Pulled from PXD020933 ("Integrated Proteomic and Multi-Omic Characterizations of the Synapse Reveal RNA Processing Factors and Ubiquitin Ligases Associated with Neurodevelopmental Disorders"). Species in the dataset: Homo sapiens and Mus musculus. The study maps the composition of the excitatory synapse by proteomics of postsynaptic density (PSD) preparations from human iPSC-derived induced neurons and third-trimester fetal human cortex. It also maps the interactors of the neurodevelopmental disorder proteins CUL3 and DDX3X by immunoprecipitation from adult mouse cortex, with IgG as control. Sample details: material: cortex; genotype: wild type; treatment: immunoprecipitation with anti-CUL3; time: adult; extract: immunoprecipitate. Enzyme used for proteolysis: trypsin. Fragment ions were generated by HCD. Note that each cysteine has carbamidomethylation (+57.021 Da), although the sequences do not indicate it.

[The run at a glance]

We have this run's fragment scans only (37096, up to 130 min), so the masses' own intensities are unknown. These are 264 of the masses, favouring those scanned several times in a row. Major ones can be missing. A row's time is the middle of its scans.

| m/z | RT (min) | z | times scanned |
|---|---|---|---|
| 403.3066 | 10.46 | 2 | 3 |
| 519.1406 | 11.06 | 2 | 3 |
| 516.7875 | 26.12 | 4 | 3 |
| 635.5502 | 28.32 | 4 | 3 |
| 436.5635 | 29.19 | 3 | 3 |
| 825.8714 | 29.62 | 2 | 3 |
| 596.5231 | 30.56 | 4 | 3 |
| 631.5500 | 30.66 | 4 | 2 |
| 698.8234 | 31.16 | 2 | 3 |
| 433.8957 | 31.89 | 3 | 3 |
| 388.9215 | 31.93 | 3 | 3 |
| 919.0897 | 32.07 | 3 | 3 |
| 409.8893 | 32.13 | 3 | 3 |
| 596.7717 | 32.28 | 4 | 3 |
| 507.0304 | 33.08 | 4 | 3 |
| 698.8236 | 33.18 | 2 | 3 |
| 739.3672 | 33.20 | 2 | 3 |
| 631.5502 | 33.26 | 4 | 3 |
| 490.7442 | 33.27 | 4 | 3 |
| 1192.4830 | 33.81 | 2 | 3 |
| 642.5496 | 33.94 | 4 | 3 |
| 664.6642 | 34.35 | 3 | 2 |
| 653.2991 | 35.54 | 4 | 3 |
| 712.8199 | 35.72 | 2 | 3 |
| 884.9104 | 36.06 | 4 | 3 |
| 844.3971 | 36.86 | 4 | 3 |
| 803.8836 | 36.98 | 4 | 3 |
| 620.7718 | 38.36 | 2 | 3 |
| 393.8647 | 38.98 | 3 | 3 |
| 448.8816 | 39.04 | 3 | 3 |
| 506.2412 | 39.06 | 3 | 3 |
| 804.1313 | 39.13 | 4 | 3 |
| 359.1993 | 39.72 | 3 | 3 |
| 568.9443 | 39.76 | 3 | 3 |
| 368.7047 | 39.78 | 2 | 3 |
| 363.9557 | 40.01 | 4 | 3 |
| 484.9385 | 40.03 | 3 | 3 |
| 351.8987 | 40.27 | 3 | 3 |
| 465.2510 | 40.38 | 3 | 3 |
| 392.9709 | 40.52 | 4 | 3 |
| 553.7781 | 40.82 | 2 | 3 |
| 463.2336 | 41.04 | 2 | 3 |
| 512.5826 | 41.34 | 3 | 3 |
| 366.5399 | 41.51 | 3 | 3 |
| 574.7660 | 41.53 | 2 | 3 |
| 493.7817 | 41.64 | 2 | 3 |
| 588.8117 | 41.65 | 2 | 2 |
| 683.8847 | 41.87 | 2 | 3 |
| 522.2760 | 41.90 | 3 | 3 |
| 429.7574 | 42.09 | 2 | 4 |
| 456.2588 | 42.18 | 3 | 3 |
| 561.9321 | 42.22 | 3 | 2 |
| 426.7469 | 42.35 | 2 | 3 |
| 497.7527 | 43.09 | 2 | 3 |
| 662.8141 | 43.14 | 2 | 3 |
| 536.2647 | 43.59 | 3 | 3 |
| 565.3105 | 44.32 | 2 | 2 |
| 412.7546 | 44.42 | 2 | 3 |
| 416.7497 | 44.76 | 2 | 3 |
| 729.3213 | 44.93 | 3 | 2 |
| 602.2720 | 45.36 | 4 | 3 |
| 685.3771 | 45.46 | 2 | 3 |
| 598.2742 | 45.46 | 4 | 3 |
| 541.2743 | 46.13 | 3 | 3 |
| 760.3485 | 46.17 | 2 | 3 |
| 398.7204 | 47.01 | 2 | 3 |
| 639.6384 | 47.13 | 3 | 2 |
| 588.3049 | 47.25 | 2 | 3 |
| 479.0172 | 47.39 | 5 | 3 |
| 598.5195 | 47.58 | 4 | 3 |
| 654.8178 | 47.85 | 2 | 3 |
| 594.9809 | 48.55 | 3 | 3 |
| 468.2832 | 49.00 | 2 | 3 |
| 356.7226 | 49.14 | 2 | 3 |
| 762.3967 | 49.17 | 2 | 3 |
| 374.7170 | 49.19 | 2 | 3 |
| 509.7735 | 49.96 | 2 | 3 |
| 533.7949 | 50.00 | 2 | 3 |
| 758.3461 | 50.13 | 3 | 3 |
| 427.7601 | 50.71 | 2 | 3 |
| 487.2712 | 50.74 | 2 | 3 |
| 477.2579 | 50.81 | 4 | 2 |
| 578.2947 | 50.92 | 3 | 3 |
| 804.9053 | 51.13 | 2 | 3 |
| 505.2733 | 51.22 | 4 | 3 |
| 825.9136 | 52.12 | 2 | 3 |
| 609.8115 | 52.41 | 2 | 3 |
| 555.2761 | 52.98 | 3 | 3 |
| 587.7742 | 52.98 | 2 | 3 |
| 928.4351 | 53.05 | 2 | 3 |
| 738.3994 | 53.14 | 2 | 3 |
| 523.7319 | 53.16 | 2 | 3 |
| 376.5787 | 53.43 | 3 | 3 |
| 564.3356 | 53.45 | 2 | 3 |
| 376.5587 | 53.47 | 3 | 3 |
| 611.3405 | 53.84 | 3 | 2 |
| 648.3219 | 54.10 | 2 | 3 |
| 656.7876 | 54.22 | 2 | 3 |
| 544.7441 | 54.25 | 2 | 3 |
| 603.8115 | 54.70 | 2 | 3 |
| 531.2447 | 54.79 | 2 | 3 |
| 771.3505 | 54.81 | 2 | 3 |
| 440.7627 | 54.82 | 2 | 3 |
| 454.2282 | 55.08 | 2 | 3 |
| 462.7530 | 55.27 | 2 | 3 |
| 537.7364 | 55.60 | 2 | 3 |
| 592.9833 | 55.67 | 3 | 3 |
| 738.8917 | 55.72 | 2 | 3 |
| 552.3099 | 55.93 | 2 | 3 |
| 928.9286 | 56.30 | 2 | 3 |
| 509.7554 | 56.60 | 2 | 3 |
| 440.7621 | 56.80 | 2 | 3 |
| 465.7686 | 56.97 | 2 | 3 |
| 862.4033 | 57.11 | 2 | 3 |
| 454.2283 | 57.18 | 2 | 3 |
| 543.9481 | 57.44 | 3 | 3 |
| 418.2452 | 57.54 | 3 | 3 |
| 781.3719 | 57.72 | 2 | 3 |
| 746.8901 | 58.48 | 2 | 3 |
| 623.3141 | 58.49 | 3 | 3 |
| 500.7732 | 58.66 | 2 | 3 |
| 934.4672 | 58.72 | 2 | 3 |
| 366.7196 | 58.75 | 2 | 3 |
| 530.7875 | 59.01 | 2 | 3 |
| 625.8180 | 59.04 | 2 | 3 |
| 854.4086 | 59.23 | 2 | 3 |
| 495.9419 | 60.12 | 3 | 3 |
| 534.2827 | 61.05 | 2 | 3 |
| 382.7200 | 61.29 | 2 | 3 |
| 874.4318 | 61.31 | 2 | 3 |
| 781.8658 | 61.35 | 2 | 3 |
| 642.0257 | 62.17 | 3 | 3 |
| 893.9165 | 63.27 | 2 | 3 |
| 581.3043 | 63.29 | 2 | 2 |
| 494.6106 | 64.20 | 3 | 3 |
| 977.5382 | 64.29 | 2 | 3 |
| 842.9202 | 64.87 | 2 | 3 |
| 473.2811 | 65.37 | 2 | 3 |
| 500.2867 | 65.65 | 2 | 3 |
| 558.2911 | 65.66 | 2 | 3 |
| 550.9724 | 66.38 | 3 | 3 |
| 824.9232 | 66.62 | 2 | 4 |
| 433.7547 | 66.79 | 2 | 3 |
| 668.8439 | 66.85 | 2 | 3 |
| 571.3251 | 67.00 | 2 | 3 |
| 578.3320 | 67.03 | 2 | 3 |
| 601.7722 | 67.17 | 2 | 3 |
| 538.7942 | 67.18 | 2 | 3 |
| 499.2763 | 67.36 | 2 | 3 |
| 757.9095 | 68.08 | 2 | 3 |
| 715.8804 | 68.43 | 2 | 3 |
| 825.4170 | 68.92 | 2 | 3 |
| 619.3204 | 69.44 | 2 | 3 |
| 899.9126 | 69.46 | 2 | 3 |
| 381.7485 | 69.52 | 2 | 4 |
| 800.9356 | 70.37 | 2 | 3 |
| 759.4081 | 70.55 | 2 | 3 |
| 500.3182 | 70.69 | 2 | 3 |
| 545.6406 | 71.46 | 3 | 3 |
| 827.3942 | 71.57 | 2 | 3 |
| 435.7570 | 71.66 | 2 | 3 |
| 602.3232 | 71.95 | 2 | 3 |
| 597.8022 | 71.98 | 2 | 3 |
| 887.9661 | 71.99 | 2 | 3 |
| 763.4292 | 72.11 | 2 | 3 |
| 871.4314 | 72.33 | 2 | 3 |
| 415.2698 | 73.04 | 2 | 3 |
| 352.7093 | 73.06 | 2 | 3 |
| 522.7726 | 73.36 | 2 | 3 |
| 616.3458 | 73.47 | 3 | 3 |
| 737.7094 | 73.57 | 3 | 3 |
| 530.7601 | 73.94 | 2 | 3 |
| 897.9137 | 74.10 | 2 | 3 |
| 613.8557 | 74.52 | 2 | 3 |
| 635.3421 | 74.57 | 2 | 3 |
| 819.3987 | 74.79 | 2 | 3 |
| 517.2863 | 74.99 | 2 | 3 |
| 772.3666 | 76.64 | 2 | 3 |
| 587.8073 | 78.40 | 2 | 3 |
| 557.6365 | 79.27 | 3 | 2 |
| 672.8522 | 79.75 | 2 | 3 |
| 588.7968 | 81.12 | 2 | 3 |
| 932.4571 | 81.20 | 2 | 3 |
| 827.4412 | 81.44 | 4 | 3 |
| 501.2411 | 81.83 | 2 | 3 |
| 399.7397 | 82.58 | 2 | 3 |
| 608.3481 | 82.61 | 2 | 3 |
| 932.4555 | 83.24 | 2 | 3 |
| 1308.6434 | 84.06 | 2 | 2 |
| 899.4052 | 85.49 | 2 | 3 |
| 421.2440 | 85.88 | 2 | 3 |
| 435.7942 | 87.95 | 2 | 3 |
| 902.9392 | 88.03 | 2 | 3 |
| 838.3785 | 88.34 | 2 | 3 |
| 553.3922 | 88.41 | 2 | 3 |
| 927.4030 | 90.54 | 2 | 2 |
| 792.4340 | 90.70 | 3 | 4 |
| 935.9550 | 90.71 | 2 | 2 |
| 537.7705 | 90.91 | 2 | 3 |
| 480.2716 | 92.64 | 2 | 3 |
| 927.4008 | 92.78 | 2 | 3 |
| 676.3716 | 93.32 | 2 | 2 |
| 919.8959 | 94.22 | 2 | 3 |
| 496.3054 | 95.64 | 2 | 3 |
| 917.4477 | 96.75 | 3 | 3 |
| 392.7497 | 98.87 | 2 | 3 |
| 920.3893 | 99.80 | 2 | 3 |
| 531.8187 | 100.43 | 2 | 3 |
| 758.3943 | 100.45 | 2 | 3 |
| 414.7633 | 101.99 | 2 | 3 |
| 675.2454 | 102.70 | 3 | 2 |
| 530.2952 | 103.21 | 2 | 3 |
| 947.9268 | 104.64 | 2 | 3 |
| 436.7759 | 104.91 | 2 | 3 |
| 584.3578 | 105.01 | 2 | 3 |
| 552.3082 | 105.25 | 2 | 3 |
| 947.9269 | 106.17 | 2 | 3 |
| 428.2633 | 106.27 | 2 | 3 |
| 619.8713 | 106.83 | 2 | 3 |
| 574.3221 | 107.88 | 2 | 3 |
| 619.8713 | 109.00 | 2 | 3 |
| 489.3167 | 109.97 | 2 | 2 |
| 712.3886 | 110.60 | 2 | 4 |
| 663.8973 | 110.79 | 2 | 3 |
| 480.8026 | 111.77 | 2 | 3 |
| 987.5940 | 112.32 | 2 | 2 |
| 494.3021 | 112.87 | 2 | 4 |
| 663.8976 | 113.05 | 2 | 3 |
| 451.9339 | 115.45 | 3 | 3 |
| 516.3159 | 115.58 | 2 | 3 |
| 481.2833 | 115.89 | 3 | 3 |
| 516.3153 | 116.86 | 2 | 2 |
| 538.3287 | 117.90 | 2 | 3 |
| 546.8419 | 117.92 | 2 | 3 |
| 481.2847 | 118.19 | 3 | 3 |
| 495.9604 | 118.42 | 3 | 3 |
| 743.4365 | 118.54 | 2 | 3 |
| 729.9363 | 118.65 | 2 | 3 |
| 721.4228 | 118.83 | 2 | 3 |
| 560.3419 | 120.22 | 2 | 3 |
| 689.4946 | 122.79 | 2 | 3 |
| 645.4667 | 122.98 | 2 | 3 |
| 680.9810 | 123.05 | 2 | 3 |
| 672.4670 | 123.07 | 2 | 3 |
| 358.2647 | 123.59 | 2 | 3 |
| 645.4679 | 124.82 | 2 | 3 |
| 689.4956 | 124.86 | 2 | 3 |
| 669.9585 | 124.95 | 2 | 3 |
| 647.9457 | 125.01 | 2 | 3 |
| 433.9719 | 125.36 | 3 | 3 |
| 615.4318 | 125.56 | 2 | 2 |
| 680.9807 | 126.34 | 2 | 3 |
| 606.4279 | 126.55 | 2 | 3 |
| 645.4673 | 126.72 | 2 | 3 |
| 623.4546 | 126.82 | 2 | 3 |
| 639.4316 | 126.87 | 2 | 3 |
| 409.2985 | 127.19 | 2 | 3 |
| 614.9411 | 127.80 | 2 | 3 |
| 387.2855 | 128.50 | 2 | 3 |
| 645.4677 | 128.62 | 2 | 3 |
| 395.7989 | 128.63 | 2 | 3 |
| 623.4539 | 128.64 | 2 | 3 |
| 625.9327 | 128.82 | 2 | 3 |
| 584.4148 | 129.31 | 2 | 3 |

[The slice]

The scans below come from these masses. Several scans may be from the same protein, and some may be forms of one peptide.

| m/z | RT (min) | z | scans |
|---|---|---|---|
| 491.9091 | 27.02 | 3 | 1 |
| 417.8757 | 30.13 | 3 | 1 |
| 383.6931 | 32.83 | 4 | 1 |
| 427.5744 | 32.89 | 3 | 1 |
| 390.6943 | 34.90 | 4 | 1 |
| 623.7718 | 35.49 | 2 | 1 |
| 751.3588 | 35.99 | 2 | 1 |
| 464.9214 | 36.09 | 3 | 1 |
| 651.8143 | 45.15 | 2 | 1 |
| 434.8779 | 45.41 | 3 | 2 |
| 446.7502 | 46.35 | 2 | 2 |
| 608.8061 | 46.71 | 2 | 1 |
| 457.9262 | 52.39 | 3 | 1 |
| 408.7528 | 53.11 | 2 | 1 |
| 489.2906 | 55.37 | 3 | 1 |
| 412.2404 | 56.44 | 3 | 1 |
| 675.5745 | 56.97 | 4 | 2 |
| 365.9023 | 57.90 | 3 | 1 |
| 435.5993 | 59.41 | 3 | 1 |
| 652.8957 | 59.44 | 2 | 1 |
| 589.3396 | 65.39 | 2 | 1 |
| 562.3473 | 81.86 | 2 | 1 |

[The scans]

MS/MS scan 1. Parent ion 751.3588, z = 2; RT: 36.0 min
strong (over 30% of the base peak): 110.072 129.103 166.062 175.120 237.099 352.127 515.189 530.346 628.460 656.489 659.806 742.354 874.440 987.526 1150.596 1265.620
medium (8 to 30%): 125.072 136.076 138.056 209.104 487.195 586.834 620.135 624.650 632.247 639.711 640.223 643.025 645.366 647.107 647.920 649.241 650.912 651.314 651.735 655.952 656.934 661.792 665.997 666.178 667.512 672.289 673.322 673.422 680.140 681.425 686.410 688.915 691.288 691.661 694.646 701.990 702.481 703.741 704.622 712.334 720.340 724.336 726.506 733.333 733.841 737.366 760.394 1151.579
Interpretation: (fo)-HADYLNDDQKVR
Confidence in the match: 90%
Peak identities: 110.072 imm H | 136.076 imm Y | 166.062 b1+ | 175.120 y1+ | 209.104 a2+ | 237.099 b2+ | 352.127 b3+ | 487.195 a4+ | 515.189 b4+ | 530.346 y4+ | 645.366 y5+ | 742.354 precursor-H2O++ | 760.394 y6+ | 874.440 y7+ | 987.526 y8+ | 1150.596 y9+ | 1265.620 y10+

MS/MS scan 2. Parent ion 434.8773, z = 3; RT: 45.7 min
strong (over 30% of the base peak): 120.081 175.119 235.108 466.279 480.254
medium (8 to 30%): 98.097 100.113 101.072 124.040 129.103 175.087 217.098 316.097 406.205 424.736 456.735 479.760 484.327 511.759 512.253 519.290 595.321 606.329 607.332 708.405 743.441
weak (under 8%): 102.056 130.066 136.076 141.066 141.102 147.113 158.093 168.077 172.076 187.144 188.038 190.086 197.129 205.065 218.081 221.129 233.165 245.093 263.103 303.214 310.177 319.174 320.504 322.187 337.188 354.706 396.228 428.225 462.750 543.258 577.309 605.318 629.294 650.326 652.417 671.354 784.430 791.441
Interpretation: DFQGM(ox)LEYKR
Confidence in the match: 99%
Peak identities: 101.072 imm Q | 102.056 imm E | 120.081 imm F | 136.076 imm Y | 158.093 y1-NH3+ | 175.119 y1+ | 205.065 internal GM(ox) | 235.108 a2+ | 245.093 b2-H2O+ | 263.103 b2+ | 303.214 y2+ | 354.706 y5++ | 396.228 y6-CH4SO++ | 424.736 y7-CH4SO++ | 428.225 y6++ | 456.735 y7++ | 466.279 y3+ | 511.759 y8-H2O++ | 512.253 y8-NH3++ | 577.309 y4-H2O+ | 595.321 y4+ | 708.405 y5+ | 791.441 y6-CH4SO+

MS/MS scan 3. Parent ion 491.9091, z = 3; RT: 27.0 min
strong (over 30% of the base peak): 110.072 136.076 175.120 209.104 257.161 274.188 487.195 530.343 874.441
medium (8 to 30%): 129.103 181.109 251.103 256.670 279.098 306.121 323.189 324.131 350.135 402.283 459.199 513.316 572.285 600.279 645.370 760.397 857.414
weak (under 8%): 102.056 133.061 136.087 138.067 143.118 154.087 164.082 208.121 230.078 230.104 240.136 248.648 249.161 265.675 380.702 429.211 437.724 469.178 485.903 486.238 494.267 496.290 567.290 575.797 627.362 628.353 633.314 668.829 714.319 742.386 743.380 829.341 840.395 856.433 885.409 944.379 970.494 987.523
Against scan 1, this peptide measures about 28.00 Da lighter. Recurring here: that scan's y1+, y4+, y5+, y6+, y7+ and y8+. Shifted by that mass: that scan's b2+ to 209.104, b3+ to 324.131, b4+ to 487.195.
Interpretation: HADYLNDDQKVR
Confidence in the match: 99%
Peak identities: 110.072 imm H | 136.076 imm Y | 175.120 y1+ | 181.109 a2+ | 209.104 b2+ | 230.078 internal ND | 251.103 internal DY-CO | 257.161 y2-NH3+ | 265.675 y4++ | 274.188 y2+ | 279.098 internal DY | 306.121 b3-H2O+ | 323.189 y5++ | 324.131 b3+ | 350.135 internal ADY | 380.702 y6++ | 402.283 y3+ | 429.211 y7-NH3++ | 437.724 y7++ | 459.199 a4+ | 485.903 precursor-H2O+++ | 486.238 precursor-NH3+++ | 487.195 b4+ | 494.267 y8++ | 513.316 y4-NH3+ | 530.343 y4+ | 567.290 y9-NH3++ | 572.285 a5+ | 575.797 y9++ | 600.279 b5+ | 627.362 y5-H2O+ | 633.314 y10++ | 645.370 y5+ | 668.829 y11++ | 714.319 b6+ | 742.386 y6-H2O+ | 760.397 y6+ | 856.433 y7-H2O+ | 857.414 y7-NH3+ | 874.441 y7+ | 944.379 b8+ | 970.494 y8-NH3+ | 987.523 y8+

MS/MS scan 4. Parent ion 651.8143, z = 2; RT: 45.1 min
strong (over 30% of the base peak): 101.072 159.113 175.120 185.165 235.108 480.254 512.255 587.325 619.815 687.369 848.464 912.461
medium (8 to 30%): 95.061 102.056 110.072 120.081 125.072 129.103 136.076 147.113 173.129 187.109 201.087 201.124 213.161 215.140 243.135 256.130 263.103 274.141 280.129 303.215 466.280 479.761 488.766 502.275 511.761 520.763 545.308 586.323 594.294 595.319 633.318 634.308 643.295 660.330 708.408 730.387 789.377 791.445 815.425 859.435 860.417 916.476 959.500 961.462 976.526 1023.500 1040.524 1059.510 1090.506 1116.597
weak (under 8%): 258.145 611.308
The same neutral mass as scan 2, at another charge. The peaks in common include scan 2's b2+, y1+, y2+, y3+, y4+ and y5+.
Interpretation: DFQGM(ox)LEYKR
Confidence in the match: 99%
Peak identities: 101.072 imm Q | 102.056 imm E | 120.081 imm F | 136.076 imm Y | 175.120 y1+ | 235.108 a2+ | 263.103 b2+ | 303.215 y2+ | 466.280 y3+ | 488.766 y8-CH4SO++ | 511.761 y8-H2O++ | 512.255 y8-NH3++ | 520.763 y8++ | 594.294 y9++ | 595.319 y4+ | 619.815 precursor-CH4SO++ | 643.295 precursor-NH3++ | 708.408 y5+ | 791.445 y6-CH4SO+ | 848.464 y7-CH4SO+ | 912.461 y7+ | 976.526 y8-CH4SO+ | 1023.500 y8-NH3+ | 1040.524 y8+

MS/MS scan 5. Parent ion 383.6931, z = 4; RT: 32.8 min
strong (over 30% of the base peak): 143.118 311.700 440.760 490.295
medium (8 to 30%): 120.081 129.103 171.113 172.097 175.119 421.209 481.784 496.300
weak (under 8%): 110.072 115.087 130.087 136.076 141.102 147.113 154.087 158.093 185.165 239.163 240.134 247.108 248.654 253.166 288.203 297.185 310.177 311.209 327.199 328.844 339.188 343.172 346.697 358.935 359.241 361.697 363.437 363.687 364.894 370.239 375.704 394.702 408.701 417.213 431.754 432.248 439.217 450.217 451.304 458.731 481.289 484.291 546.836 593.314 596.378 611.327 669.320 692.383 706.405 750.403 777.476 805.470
Interpretation: KEKDFQGM(ox)LEYK
Confidence in the match: 90%
Peak identities: 120.081 imm F | 129.103 y1-H2O+ | 130.087 y1-NH3+ | 136.076 imm Y | 147.113 y1+ | 240.134 b2-H2O+ | 310.177 y2+ | 408.701 b7-NH3++ | 417.213 b7++ | 421.209 y3-H2O+ | 439.217 y3+

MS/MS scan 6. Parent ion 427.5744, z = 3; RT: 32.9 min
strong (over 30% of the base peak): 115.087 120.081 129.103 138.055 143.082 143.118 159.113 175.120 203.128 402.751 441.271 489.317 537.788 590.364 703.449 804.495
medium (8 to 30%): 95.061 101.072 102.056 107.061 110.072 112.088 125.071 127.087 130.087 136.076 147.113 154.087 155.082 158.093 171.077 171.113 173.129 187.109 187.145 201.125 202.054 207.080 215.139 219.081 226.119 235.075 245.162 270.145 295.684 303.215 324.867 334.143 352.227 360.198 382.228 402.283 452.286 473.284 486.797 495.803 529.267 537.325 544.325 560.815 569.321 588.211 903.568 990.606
Interpretation: AAM(ox)SVTLTSVKR via the M+1 peak
Confidence in the match: 99%
Peak identities: 112.088 imm R-NH3 | 115.087 a2+ | 125.071 b2-H2O+ | 143.082 b2+ | 158.093 y1-NH3+ | 159.113 internal SV-CO | 173.129 internal VT-CO | 175.120 y1+ | 187.109 internal SV | 187.145 internal TL-CO | 201.125 internal VT | 207.080 internal M(ox)S-CO | 215.139 internal TL | 219.081 internal AM(ox) | 226.119 b3-CH4SO+ | 235.075 internal M(ox)S | 245.162 y4++ | 295.684 y5++ | 303.215 y2+ | 334.143 internal M(ox)SV | 352.227 y6++ | 402.283 y3+ | 402.751 y7++ | 452.286 y8++ | 486.797 y9-H2O++ | 489.317 y4+ | 495.803 y9++ | 537.325 y10-CH4SO++ | 569.321 y10++ | 590.364 y5+ | 703.449 y6+ | 804.495 y7+ | 903.568 y8+ | 990.606 y9+

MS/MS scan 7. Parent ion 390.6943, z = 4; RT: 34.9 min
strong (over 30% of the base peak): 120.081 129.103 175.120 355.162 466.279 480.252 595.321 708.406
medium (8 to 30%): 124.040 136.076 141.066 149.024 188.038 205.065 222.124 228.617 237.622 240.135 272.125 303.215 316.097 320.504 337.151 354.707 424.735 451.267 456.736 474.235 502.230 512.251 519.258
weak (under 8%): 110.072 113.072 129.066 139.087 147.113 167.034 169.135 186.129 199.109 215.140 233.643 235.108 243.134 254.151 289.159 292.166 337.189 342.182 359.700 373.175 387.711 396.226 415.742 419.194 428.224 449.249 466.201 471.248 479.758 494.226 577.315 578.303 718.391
Against scan 4, the neutral mass is about 257.13 Da heavier. Recurring here: scan 4's y1+, y2+, y3+, y4+ and y5+.
Interpretation: EKDFQGM(ox)LEYKR
Confidence in the match: 99%
Peak identities: 120.081 imm F | 136.076 imm Y | 175.120 y1+ | 199.109 y4+++ | 205.065 internal GM(ox) | 215.140 internal LE-CO | 233.643 y3++ | 240.135 b2-H2O+ | 243.134 internal LE | 289.159 y4-H2O++ | 292.166 internal YK | 303.215 y2+ | 354.707 y5++ | 355.162 b3-H2O+ | 373.175 b3+ | 396.226 y6-CH4SO++ | 424.735 y7-CH4SO++ | 428.224 y6++ | 449.249 y3-NH3+ | 456.736 y7++ | 466.279 y3+ | 502.230 b4-H2O+ | 512.251 y8-NH3++ | 519.258 internal KDFQ | 577.315 y4-H2O+ | 595.321 y4+ | 708.406 y5+

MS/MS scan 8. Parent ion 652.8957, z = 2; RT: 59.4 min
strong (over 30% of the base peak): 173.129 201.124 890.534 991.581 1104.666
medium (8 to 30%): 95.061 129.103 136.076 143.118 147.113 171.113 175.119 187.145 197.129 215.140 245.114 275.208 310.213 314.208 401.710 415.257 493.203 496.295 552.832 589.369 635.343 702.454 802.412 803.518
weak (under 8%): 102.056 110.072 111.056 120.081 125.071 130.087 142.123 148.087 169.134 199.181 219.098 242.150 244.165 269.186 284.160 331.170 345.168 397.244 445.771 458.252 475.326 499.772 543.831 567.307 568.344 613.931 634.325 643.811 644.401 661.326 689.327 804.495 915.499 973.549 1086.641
Interpretation: SLLTSTINSIKK
Confidence in the match: 99%
Peak identities: 129.103 y1-H2O+ | 130.087 y1-NH3+ | 147.113 y1+ | 173.129 a2+ | 187.145 internal LT-CO | 197.129 internal LT-H2O | 201.124 b2+ | 215.140 internal LT | 275.208 y2+ | 314.208 b3+ | 397.244 b4-H2O+ | 415.257 b4+ | 445.771 y8++ | 475.326 y4+ | 496.295 y9++ | 543.831 y10-H2O++ | 552.832 y10++ | 589.369 y5+ | 702.454 y6+ | 890.534 y8+ | 991.581 y9+ | 1104.666 y10+

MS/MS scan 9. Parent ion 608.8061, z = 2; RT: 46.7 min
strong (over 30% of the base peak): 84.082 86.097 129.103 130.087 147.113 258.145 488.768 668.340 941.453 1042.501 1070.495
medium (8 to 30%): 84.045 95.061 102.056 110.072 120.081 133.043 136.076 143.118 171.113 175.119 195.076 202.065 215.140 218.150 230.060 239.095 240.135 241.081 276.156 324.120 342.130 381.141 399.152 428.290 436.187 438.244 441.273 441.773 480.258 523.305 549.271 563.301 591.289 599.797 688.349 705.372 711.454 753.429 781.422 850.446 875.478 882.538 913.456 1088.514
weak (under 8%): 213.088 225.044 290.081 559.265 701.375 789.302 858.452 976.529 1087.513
Interpretation: (pyro)-QETGLRLCEK
Confidence in the match: 99%
Peak identities: 84.045 a1+ | 84.082 imm K-NH3 | 86.097 imm L/I | 102.056 imm E | 129.103 y1-H2O+ | 130.087 y1-NH3+ | 133.043 imm C(cam) | 143.118 internal GL-CO | 147.113 y1+ | 171.113 internal GL | 213.088 a2+ | 241.081 b2+ | 258.145 y2-H2O+ | 276.156 y2+ | 290.081 internal CE | 324.120 b3-H2O+ | 342.130 b3+ | 381.141 b4-H2O+ | 399.152 b4+ | 436.187 y3+ | 438.244 y7++ | 480.258 y8-NH3++ | 488.768 y8++ | 549.271 y4+ | 559.265 internal RLCE | 599.797 precursor-H2O++ | 668.340 b6+ | 688.349 y5-NH3+ | 705.372 y5+ | 753.429 a7+ | 781.422 b7+ | 858.452 y7-NH3+ | 875.478 y7+ | 913.456 a8+ | 941.453 b8+ | 976.529 y8+ | 1042.501 a9+ | 1070.495 b9+

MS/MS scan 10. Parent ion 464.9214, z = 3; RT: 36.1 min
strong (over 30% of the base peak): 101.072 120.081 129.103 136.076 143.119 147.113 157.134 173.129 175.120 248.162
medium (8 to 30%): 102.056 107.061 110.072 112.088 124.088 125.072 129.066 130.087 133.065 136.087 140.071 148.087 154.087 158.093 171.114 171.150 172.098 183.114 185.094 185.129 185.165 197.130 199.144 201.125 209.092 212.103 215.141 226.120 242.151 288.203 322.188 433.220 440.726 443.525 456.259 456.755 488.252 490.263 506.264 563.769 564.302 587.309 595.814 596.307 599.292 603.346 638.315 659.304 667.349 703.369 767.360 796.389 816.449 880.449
Interpretation: ALQTVIEM(ox)KDTK
Confidence in the match: 99%
Peak identities: 101.072 imm Q | 102.056 imm E | 129.103 y1-H2O+ | 130.087 y1-NH3+ | 147.113 y1+ | 157.134 a2+ | 185.129 b2+ | 248.162 y2+ | 440.726 y7++ | 490.263 y8++ | 595.814 y10-H2O++ | 596.307 y10-NH3++ | 638.315 y5+ | 703.369 y6-CH4SO+ | 767.360 y6+ | 816.449 y7-CH4SO+ | 880.449 y7+

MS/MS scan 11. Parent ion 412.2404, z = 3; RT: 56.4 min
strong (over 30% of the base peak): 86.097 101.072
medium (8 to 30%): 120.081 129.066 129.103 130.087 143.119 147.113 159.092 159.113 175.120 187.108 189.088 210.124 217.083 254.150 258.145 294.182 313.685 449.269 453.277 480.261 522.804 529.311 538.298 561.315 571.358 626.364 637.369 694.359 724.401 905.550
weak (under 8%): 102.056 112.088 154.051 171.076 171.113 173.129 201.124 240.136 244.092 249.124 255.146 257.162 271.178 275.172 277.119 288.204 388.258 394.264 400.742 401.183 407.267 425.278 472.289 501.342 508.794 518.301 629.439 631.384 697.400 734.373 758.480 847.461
Interpretation: ISEFEKLIQK
Confidence in the match: 99%
Peak identities: 86.097 imm L/I | 101.072 imm Q | 102.056 imm E | 120.081 imm F | 129.103 y1-H2O+ | 130.087 y1-NH3+ | 147.113 y1+ | 173.129 a2+ | 201.124 b2+ | 257.162 y2-H2O+ | 258.145 y2-NH3+ | 275.172 y2+ | 388.258 y3+ | 453.277 y7++ | 501.342 y4+ | 508.794 y8-H2O++ | 518.301 internal FEKL | 561.315 y9++ | 629.439 y5+ | 734.373 b6+ | 758.480 y6+ | 847.461 b7+ | 905.550 y7+

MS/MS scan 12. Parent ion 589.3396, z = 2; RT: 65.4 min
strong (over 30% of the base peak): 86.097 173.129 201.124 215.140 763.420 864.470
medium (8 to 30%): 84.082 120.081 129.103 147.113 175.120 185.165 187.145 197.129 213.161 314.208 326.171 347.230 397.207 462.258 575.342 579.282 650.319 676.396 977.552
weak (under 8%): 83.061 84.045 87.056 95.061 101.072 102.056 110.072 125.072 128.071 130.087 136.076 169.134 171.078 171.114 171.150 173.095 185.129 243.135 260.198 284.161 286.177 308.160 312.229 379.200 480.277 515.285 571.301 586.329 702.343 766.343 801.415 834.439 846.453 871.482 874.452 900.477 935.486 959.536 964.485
Relative to scan 8, this peptide measures about 127.11 Da lighter. Recurring here: that scan's b2+, b3+ and y1+. Shifted by that mass: scan 8's y5+ to 462.258 (y4+ here), y6+ to 575.342 (y5+ here), y8+ to 763.420 (y7+ here), y9+ to 864.470 (y8+ here), y10+ to 977.552 (y9+ here).
Interpretation: SLLTSTIN(deam)SIK
Confidence in the match: 99%
Peak identities: 84.082 imm K-NH3 | 86.097 imm L/I | 129.103 y1-H2O+ | 130.087 y1-NH3+ | 147.113 y1+ | 173.129 a2+ | 187.145 internal LT-CO | 197.129 internal LT-H2O | 201.124 b2+ | 215.140 internal LT | 260.198 y2+ | 314.208 b3+ | 347.230 y3+ | 462.258 y4+ | 480.277 y9-H2O++ | 575.342 y5+ | 676.396 y6+ | 763.420 y7+ | 846.453 y8-H2O+ | 864.470 y8+ | 900.477 b9-H2O+ | 959.536 y9-H2O+ | 977.552 y9+

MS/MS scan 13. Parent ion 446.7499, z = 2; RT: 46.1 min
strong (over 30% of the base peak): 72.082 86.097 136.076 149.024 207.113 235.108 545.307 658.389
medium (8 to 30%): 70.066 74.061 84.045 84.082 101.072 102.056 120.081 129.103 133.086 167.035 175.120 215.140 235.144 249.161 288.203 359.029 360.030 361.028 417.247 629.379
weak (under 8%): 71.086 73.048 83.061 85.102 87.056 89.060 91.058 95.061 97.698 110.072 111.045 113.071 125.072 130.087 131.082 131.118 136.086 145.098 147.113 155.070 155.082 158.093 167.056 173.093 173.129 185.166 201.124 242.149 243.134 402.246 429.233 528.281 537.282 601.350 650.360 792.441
Interpretation: AYLQQ(deam)LR
Confidence in the match: 70%
Next best: SFIQELR, 30%
The evidence is split between these peptides.
Peak identities, taking the likeliest candidate: 84.045 imm Q-NH3 | 86.097 imm L/I | 101.072 imm Q | 136.076 imm Y | 158.093 y1-NH3+ | 175.120 y1+ | 207.113 a2+ | 215.140 internal Q(deam)L-CO | 235.108 b2+ | 242.149 internal LQ | 243.134 internal Q(deam)L | 288.203 y2+ | 417.247 y3+ | 528.281 y4-NH3+ | 545.307 y4+ | 658.389 y5+

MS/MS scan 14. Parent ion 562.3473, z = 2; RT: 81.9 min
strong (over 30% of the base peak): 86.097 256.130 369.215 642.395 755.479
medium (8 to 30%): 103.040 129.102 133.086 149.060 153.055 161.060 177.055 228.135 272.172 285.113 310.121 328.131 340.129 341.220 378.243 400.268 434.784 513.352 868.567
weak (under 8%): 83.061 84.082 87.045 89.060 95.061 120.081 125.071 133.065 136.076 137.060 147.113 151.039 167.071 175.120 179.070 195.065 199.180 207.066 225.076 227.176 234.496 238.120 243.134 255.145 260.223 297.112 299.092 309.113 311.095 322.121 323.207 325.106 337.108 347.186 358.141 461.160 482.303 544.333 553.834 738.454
Interpretation: (fo)-NLILELKPR
Confidence in the match: 85%
Peak identities: 84.082 imm K-NH3 | 86.097 imm L/I | 175.120 y1+ | 199.180 internal LI-CO | 227.176 internal LI | 228.135 a2+ | 238.120 b2-H2O+ | 243.134 internal LE | 255.145 y2-NH3+ | 256.130 b2+ | 272.172 y2+ | 341.220 a3+ | 369.215 b3+ | 378.243 y6++ | 400.268 y3+ | 434.784 y7++ | 482.303 b4+ | 513.352 y4+ | 553.834 precursor-NH3++ | 642.395 y5+ | 738.454 y6-NH3+ | 755.479 y6+ | 868.567 y7+

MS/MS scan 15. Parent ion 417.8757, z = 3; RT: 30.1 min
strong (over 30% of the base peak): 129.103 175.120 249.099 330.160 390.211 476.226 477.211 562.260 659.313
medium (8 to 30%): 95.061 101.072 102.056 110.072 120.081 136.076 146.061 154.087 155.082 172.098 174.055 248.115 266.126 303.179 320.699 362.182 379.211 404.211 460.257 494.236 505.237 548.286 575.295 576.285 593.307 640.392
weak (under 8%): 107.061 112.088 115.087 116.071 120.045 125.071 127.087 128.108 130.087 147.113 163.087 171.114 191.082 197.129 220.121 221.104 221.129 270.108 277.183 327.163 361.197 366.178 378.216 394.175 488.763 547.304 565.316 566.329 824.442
Interpretation: QHLDVPGDSQR
Confidence in the match: 99%
Peak identities: 101.072 a1+ | 110.072 imm H | 112.088 imm R-NH3 | 127.087 internal PG-CO | 155.082 internal PG | 175.120 y1+ | 197.129 internal VP | 248.115 b2-H2O+ | 249.099 b2-NH3+ | 266.126 b2+ | 270.108 internal PGD | 303.179 y2+ | 330.160 y6++ | 361.197 b3-H2O+ | 362.182 b3-NH3+ | 366.178 internal HLD | 379.211 b3+ | 390.211 y3+ | 476.226 b4-H2O+ | 477.211 b4-NH3+ | 494.236 b4+ | 505.237 y4+ | 562.260 y5+ | 575.295 b5-H2O+ | 576.285 b5-NH3+ | 593.307 b5+ | 659.313 y6+

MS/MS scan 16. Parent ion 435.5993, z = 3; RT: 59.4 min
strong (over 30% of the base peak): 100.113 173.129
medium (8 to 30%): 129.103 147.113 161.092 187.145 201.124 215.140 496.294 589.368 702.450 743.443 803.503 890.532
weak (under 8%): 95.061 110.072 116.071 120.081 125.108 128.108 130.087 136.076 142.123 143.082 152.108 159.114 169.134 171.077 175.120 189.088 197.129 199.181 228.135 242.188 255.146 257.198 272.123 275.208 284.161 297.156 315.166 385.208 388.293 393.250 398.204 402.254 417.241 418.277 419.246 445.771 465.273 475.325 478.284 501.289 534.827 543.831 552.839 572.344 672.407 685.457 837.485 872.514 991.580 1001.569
The same neutral mass as scan 8, at another charge and at about the same time. Recurring here: that scan's y4+, y5+, y6+, y8+, y8++, y9+, y9++ and y10++.
Interpretation: SLLTSTINSIKK
Confidence in the match: 99%
Peak identities: 129.103 y1-H2O+ | 130.087 y1-NH3+ | 147.113 y1+ | 161.092 internal TS-CO | 171.077 internal TS-H2O | 173.129 a2+ | 187.145 internal LT-CO | 189.088 internal TS | 197.129 internal LT-H2O | 201.124 b2+ | 215.140 internal LT | 228.135 internal IN | 242.188 internal IK | 257.198 y2-H2O+ | 275.208 y2+ | 297.156 internal INS-H2O | 315.166 internal INS | 388.293 y3+ | 393.250 y7-H2O++ | 402.254 y7++ | 445.771 y8++ | 475.325 y4+ | 496.294 y9++ | 543.831 y10-H2O++ | 552.839 y10++ | 572.344 y5-NH3+ | 589.368 y5+ | 702.450 y6+ | 803.503 y7+ | 872.514 y8-H2O+ | 890.532 y8+ | 991.580 y9+

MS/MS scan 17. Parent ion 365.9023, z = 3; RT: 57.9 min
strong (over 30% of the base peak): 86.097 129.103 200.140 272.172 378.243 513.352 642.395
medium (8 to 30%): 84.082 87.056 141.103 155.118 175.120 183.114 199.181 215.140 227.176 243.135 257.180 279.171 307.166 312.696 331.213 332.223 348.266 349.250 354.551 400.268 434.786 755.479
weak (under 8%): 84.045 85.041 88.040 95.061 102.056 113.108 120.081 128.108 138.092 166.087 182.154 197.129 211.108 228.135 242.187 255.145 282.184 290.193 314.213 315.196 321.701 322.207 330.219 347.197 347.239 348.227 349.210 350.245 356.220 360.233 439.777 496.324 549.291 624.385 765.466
Relative to scan 14, the neutral mass is about 27.99 Da lighter. Recurring here: scan 14's y1+, y2+, y3+, y4+, y5+, y6+, y6++ and y7++. Moved by the same mass: scan 14's b2+ to 228.135.
Interpretation: NLILELKPR
Confidence in the match: 99%
Peak identities: 84.045 imm E-H2O | 84.082 imm K-NH3 | 86.097 imm L/I | 87.056 a1+ | 102.056 imm E | 175.120 y1+ | 199.181 internal LI-CO | 200.140 a2+ | 211.108 b2-NH3+ | 215.140 internal LE-CO | 227.176 internal LI | 228.135 b2+ | 242.187 internal LK | 243.135 internal LE | 255.145 y2-NH3+ | 257.180 y4++ | 272.172 y2+ | 290.193 y7+++ | 312.696 y5-H2O++ | 321.701 y5++ | 356.220 internal ILE | 378.243 y6++ | 400.268 y3+ | 434.786 y7++ | 496.324 y4-NH3+ | 513.352 y4+ | 624.385 y5-H2O+ | 642.395 y5+ | 755.479 y6+

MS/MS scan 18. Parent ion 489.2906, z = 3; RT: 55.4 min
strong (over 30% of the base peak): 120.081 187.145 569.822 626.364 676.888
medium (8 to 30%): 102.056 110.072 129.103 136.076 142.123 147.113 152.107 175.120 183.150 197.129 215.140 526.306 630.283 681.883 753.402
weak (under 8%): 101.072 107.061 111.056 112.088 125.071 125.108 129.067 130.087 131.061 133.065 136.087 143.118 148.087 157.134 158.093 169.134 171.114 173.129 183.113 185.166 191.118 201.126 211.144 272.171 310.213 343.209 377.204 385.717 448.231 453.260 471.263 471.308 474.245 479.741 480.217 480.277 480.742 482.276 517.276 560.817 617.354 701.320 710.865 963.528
Interpretation: LTISAPLPRPTSGR
Confidence in the match: 99%
Peak identities: 112.088 imm R-NH3 | 158.093 y1-NH3+ | 173.129 internal IS-CO | 175.120 y1+ | 183.113 internal IS-H2O | 183.150 internal PL-CO | 187.145 a2+ | 197.129 b2-H2O+ | 201.126 internal IS | 211.144 internal PL | 215.140 b2+ | 310.213 b3-H2O+ | 377.204 y7-NH3++ | 385.717 y7++ | 482.276 y9-NH3++ | 517.276 y5+ | 526.306 y10++ | 560.817 y11-H2O++ | 569.822 y11++ | 617.354 y12-H2O++ | 626.364 y12++ | 676.888 y13++ | 753.402 y7-NH3+

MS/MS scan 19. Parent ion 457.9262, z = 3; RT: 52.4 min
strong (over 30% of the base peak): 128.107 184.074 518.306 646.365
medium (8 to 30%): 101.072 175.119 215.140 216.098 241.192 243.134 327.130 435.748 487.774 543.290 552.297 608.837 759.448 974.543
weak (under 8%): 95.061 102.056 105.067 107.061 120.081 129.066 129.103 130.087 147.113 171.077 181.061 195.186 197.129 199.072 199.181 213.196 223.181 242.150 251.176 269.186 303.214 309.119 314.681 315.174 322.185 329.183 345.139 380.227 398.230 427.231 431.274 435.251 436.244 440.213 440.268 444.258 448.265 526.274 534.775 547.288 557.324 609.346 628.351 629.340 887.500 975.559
Interpretation: (ac)-LLESQLQSQKR
Confidence in the match: 85%
Peak identities: 101.072 imm Q | 102.056 imm E | 128.107 a1+ | 175.119 y1+ | 215.140 internal LE-CO | 216.098 internal SQ | 241.192 a2+ | 242.150 internal QL | 243.134 internal LE | 251.176 b2-H2O+ | 269.186 b2+ | 303.214 y2+ | 314.681 y5-H2O++ | 315.174 y5-NH3++ | 327.130 internal ESQ-H2O | 329.183 internal SQL | 345.139 internal ESQ | 380.227 y6++ | 398.230 b3+ | 431.274 y3+ | 435.251 y7-H2O++ | 435.748 y7-NH3++ | 444.258 y7++ | 487.774 y8++ | 518.306 y4+ | 543.290 y9-H2O++ | 552.297 y9++ | 608.837 y10++ | 628.351 y5-H2O+ | 629.340 y5-NH3+ | 646.365 y5+ | 759.448 y6+ | 887.500 y7+ | 974.543 y8+

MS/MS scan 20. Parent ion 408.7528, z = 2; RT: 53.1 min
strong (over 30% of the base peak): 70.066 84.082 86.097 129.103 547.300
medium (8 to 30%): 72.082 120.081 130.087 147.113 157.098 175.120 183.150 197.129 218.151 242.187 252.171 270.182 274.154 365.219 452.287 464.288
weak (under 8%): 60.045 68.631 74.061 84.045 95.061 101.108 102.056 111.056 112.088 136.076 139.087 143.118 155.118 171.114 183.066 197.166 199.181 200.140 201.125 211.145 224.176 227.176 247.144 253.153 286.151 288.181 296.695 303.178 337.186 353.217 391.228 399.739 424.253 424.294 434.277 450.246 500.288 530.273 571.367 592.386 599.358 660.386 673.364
Interpretation: (pyro)-QLKVFAK
Confidence in the match: 99%
Peak identities: 72.082 imm V | 84.045 a1+ | 84.082 imm K-NH3 | 86.097 imm L/I | 101.108 imm K | 120.081 imm F | 129.103 y1-H2O+ | 130.087 y1-NH3+ | 147.113 y1+ | 197.129 a2+ | 200.140 y2-H2O+ | 201.125 y2-NH3+ | 218.151 y2+ | 288.181 y5-NH3++ | 296.695 y5++ | 353.217 b3+ | 365.219 y3+ | 424.294 a4+ | 434.277 b4-H2O+ | 452.287 b4+ | 464.288 y4+ | 592.386 y5+ | 599.358 b5+

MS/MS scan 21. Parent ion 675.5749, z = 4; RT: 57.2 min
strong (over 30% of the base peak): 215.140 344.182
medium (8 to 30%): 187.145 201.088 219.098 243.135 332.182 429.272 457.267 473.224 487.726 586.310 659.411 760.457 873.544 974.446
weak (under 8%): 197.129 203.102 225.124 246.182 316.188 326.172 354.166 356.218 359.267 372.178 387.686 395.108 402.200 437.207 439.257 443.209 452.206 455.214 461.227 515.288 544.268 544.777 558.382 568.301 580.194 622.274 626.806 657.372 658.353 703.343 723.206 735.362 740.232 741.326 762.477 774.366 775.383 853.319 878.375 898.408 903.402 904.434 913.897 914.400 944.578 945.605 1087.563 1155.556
Interpretation: KKTDDDAEAICSM(ox)CNALTTAQIVK
Confidence in the match: 90%
Peak identities: 246.182 y2+ | 359.267 y3+ | 387.686 b7++ | 452.206 b8++ | 487.726 b9++ | 544.268 b10++ | 659.411 y6+ | 741.326 b13++ | 760.457 y7+ | 774.366 b7+ | 873.544 y8+ | 903.402 b8+ | 944.578 y9+ | 974.446 b9+

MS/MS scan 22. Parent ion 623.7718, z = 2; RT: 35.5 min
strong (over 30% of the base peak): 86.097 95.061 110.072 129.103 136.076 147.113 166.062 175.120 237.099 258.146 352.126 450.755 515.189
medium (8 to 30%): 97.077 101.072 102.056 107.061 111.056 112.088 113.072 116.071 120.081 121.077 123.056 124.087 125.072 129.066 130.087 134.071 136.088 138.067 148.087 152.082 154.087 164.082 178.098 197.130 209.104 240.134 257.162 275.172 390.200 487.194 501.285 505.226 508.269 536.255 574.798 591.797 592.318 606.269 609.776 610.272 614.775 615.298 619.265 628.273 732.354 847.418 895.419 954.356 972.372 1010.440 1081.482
Compared with scan 1, the neutral mass is about 255.17 Da lighter. Shared peaks include scan 1's b1+, b2+, b3+ and b4+. Moved by the same mass: scan 1's y4+ to 275.172 (y2+ here), y5+ to 390.200 (y3+ here), y6+ to 505.226 (y4+ here), y7+ to 619.265 (y5+ here), y8+ to 732.354 (y6+ here).
Interpretation: (fo)-HADYLNDDQK
Confidence in the match: 90%
Peak identities: 86.097 imm L/I | 101.072 imm Q | 110.072 imm H | 129.103 y1-H2O+ | 130.087 y1-NH3+ | 136.076 imm Y | 138.067 a1+ | 147.113 y1+ | 166.062 b1+ | 209.104 a2+ | 237.099 b2+ | 257.162 y2-H2O+ | 258.146 y2-NH3+ | 275.172 y2+ | 352.126 b3+ | 390.200 y3+ | 487.194 a4+ | 505.226 y4+ | 515.189 b4+ | 619.265 y5+ | 628.273 b5+ | 732.354 y6+ | 895.419 y7+ | 954.356 b8-H2O+ | 972.372 b8+ | 1010.440 y8+ | 1081.482 y9+

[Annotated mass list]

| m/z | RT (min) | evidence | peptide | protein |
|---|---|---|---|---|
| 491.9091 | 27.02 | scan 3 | HADYLNDDQKVR | Myo5a |
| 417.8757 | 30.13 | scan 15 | QHLDVPGDSQR | Sorbs2 |
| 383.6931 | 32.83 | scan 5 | KEKDFQGM(ox)LEYK | Myo5a |
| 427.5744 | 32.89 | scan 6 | AAM(ox)SVTLTSVKR via the M+1 peak | Sorbs2 |
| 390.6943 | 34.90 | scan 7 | EKDFQGM(ox)LEYKR | Myo5a |
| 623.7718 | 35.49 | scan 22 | (fo)-HADYLNDDQK | Myo5a |
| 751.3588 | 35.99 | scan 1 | (fo)-HADYLNDDQKVR | Myo5a |
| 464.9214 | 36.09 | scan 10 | ALQTVIEM(ox)KDTK | Erc2 |
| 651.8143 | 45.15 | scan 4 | DFQGM(ox)LEYKR | Myo5a |
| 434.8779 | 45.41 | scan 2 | DFQGM(ox)LEYKR | Myo5a |
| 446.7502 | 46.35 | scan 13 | AYLQQ(deam)LR (uncertain) | Arpc3, if the peptide is right |
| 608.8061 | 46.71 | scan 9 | (pyro)-QETGLRLCEK | Arpc3 |
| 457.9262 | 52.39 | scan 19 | (ac)-LLESQLQSQKR | Myo5a |
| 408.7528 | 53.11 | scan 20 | (pyro)-QLKVFAK | Myo5a |
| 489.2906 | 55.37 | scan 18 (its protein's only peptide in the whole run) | LTISAPLPRPTSGR | Dnm3 (rests on one peptide) |
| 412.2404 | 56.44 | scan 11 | ISEFEKLIQK | Sorbs2 |
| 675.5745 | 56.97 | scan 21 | KKTDDDAEAICSM(ox)CNALTTAQIVK | Myo5a |
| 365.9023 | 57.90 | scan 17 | NLILELKPR | Myo5a |
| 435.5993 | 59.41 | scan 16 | SLLTSTINSIKK | Myo5a |
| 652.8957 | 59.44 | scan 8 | SLLTSTINSIKK | Myo5a |
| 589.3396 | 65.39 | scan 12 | SLLTSTIN(deam)SIK | Myo5a |
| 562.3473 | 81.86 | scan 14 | (fo)-NLILELKPR | Myo5a |

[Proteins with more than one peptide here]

- Scans 1, 2, 3, 4, 5, 7, 8, 12, 14, 16, 17, 19, 20, 21 and 22: 11 peptides of Unconventional myosin-Va (Myo5a, Q99104). These scans cover residues 1321-1331, 1430-1436, 1467-1479, 1488-1496, 1517-1540 and 1756-1779 of its 1853 residues.
- Scans 6, 11 and 15: 3 peptides of Sorbin and SH3 domain-containing protein 2 (Sorbs2, Q3UTJ2). These scans cover residues 13-24, 420-430 and 590-599 of its 1180 residues.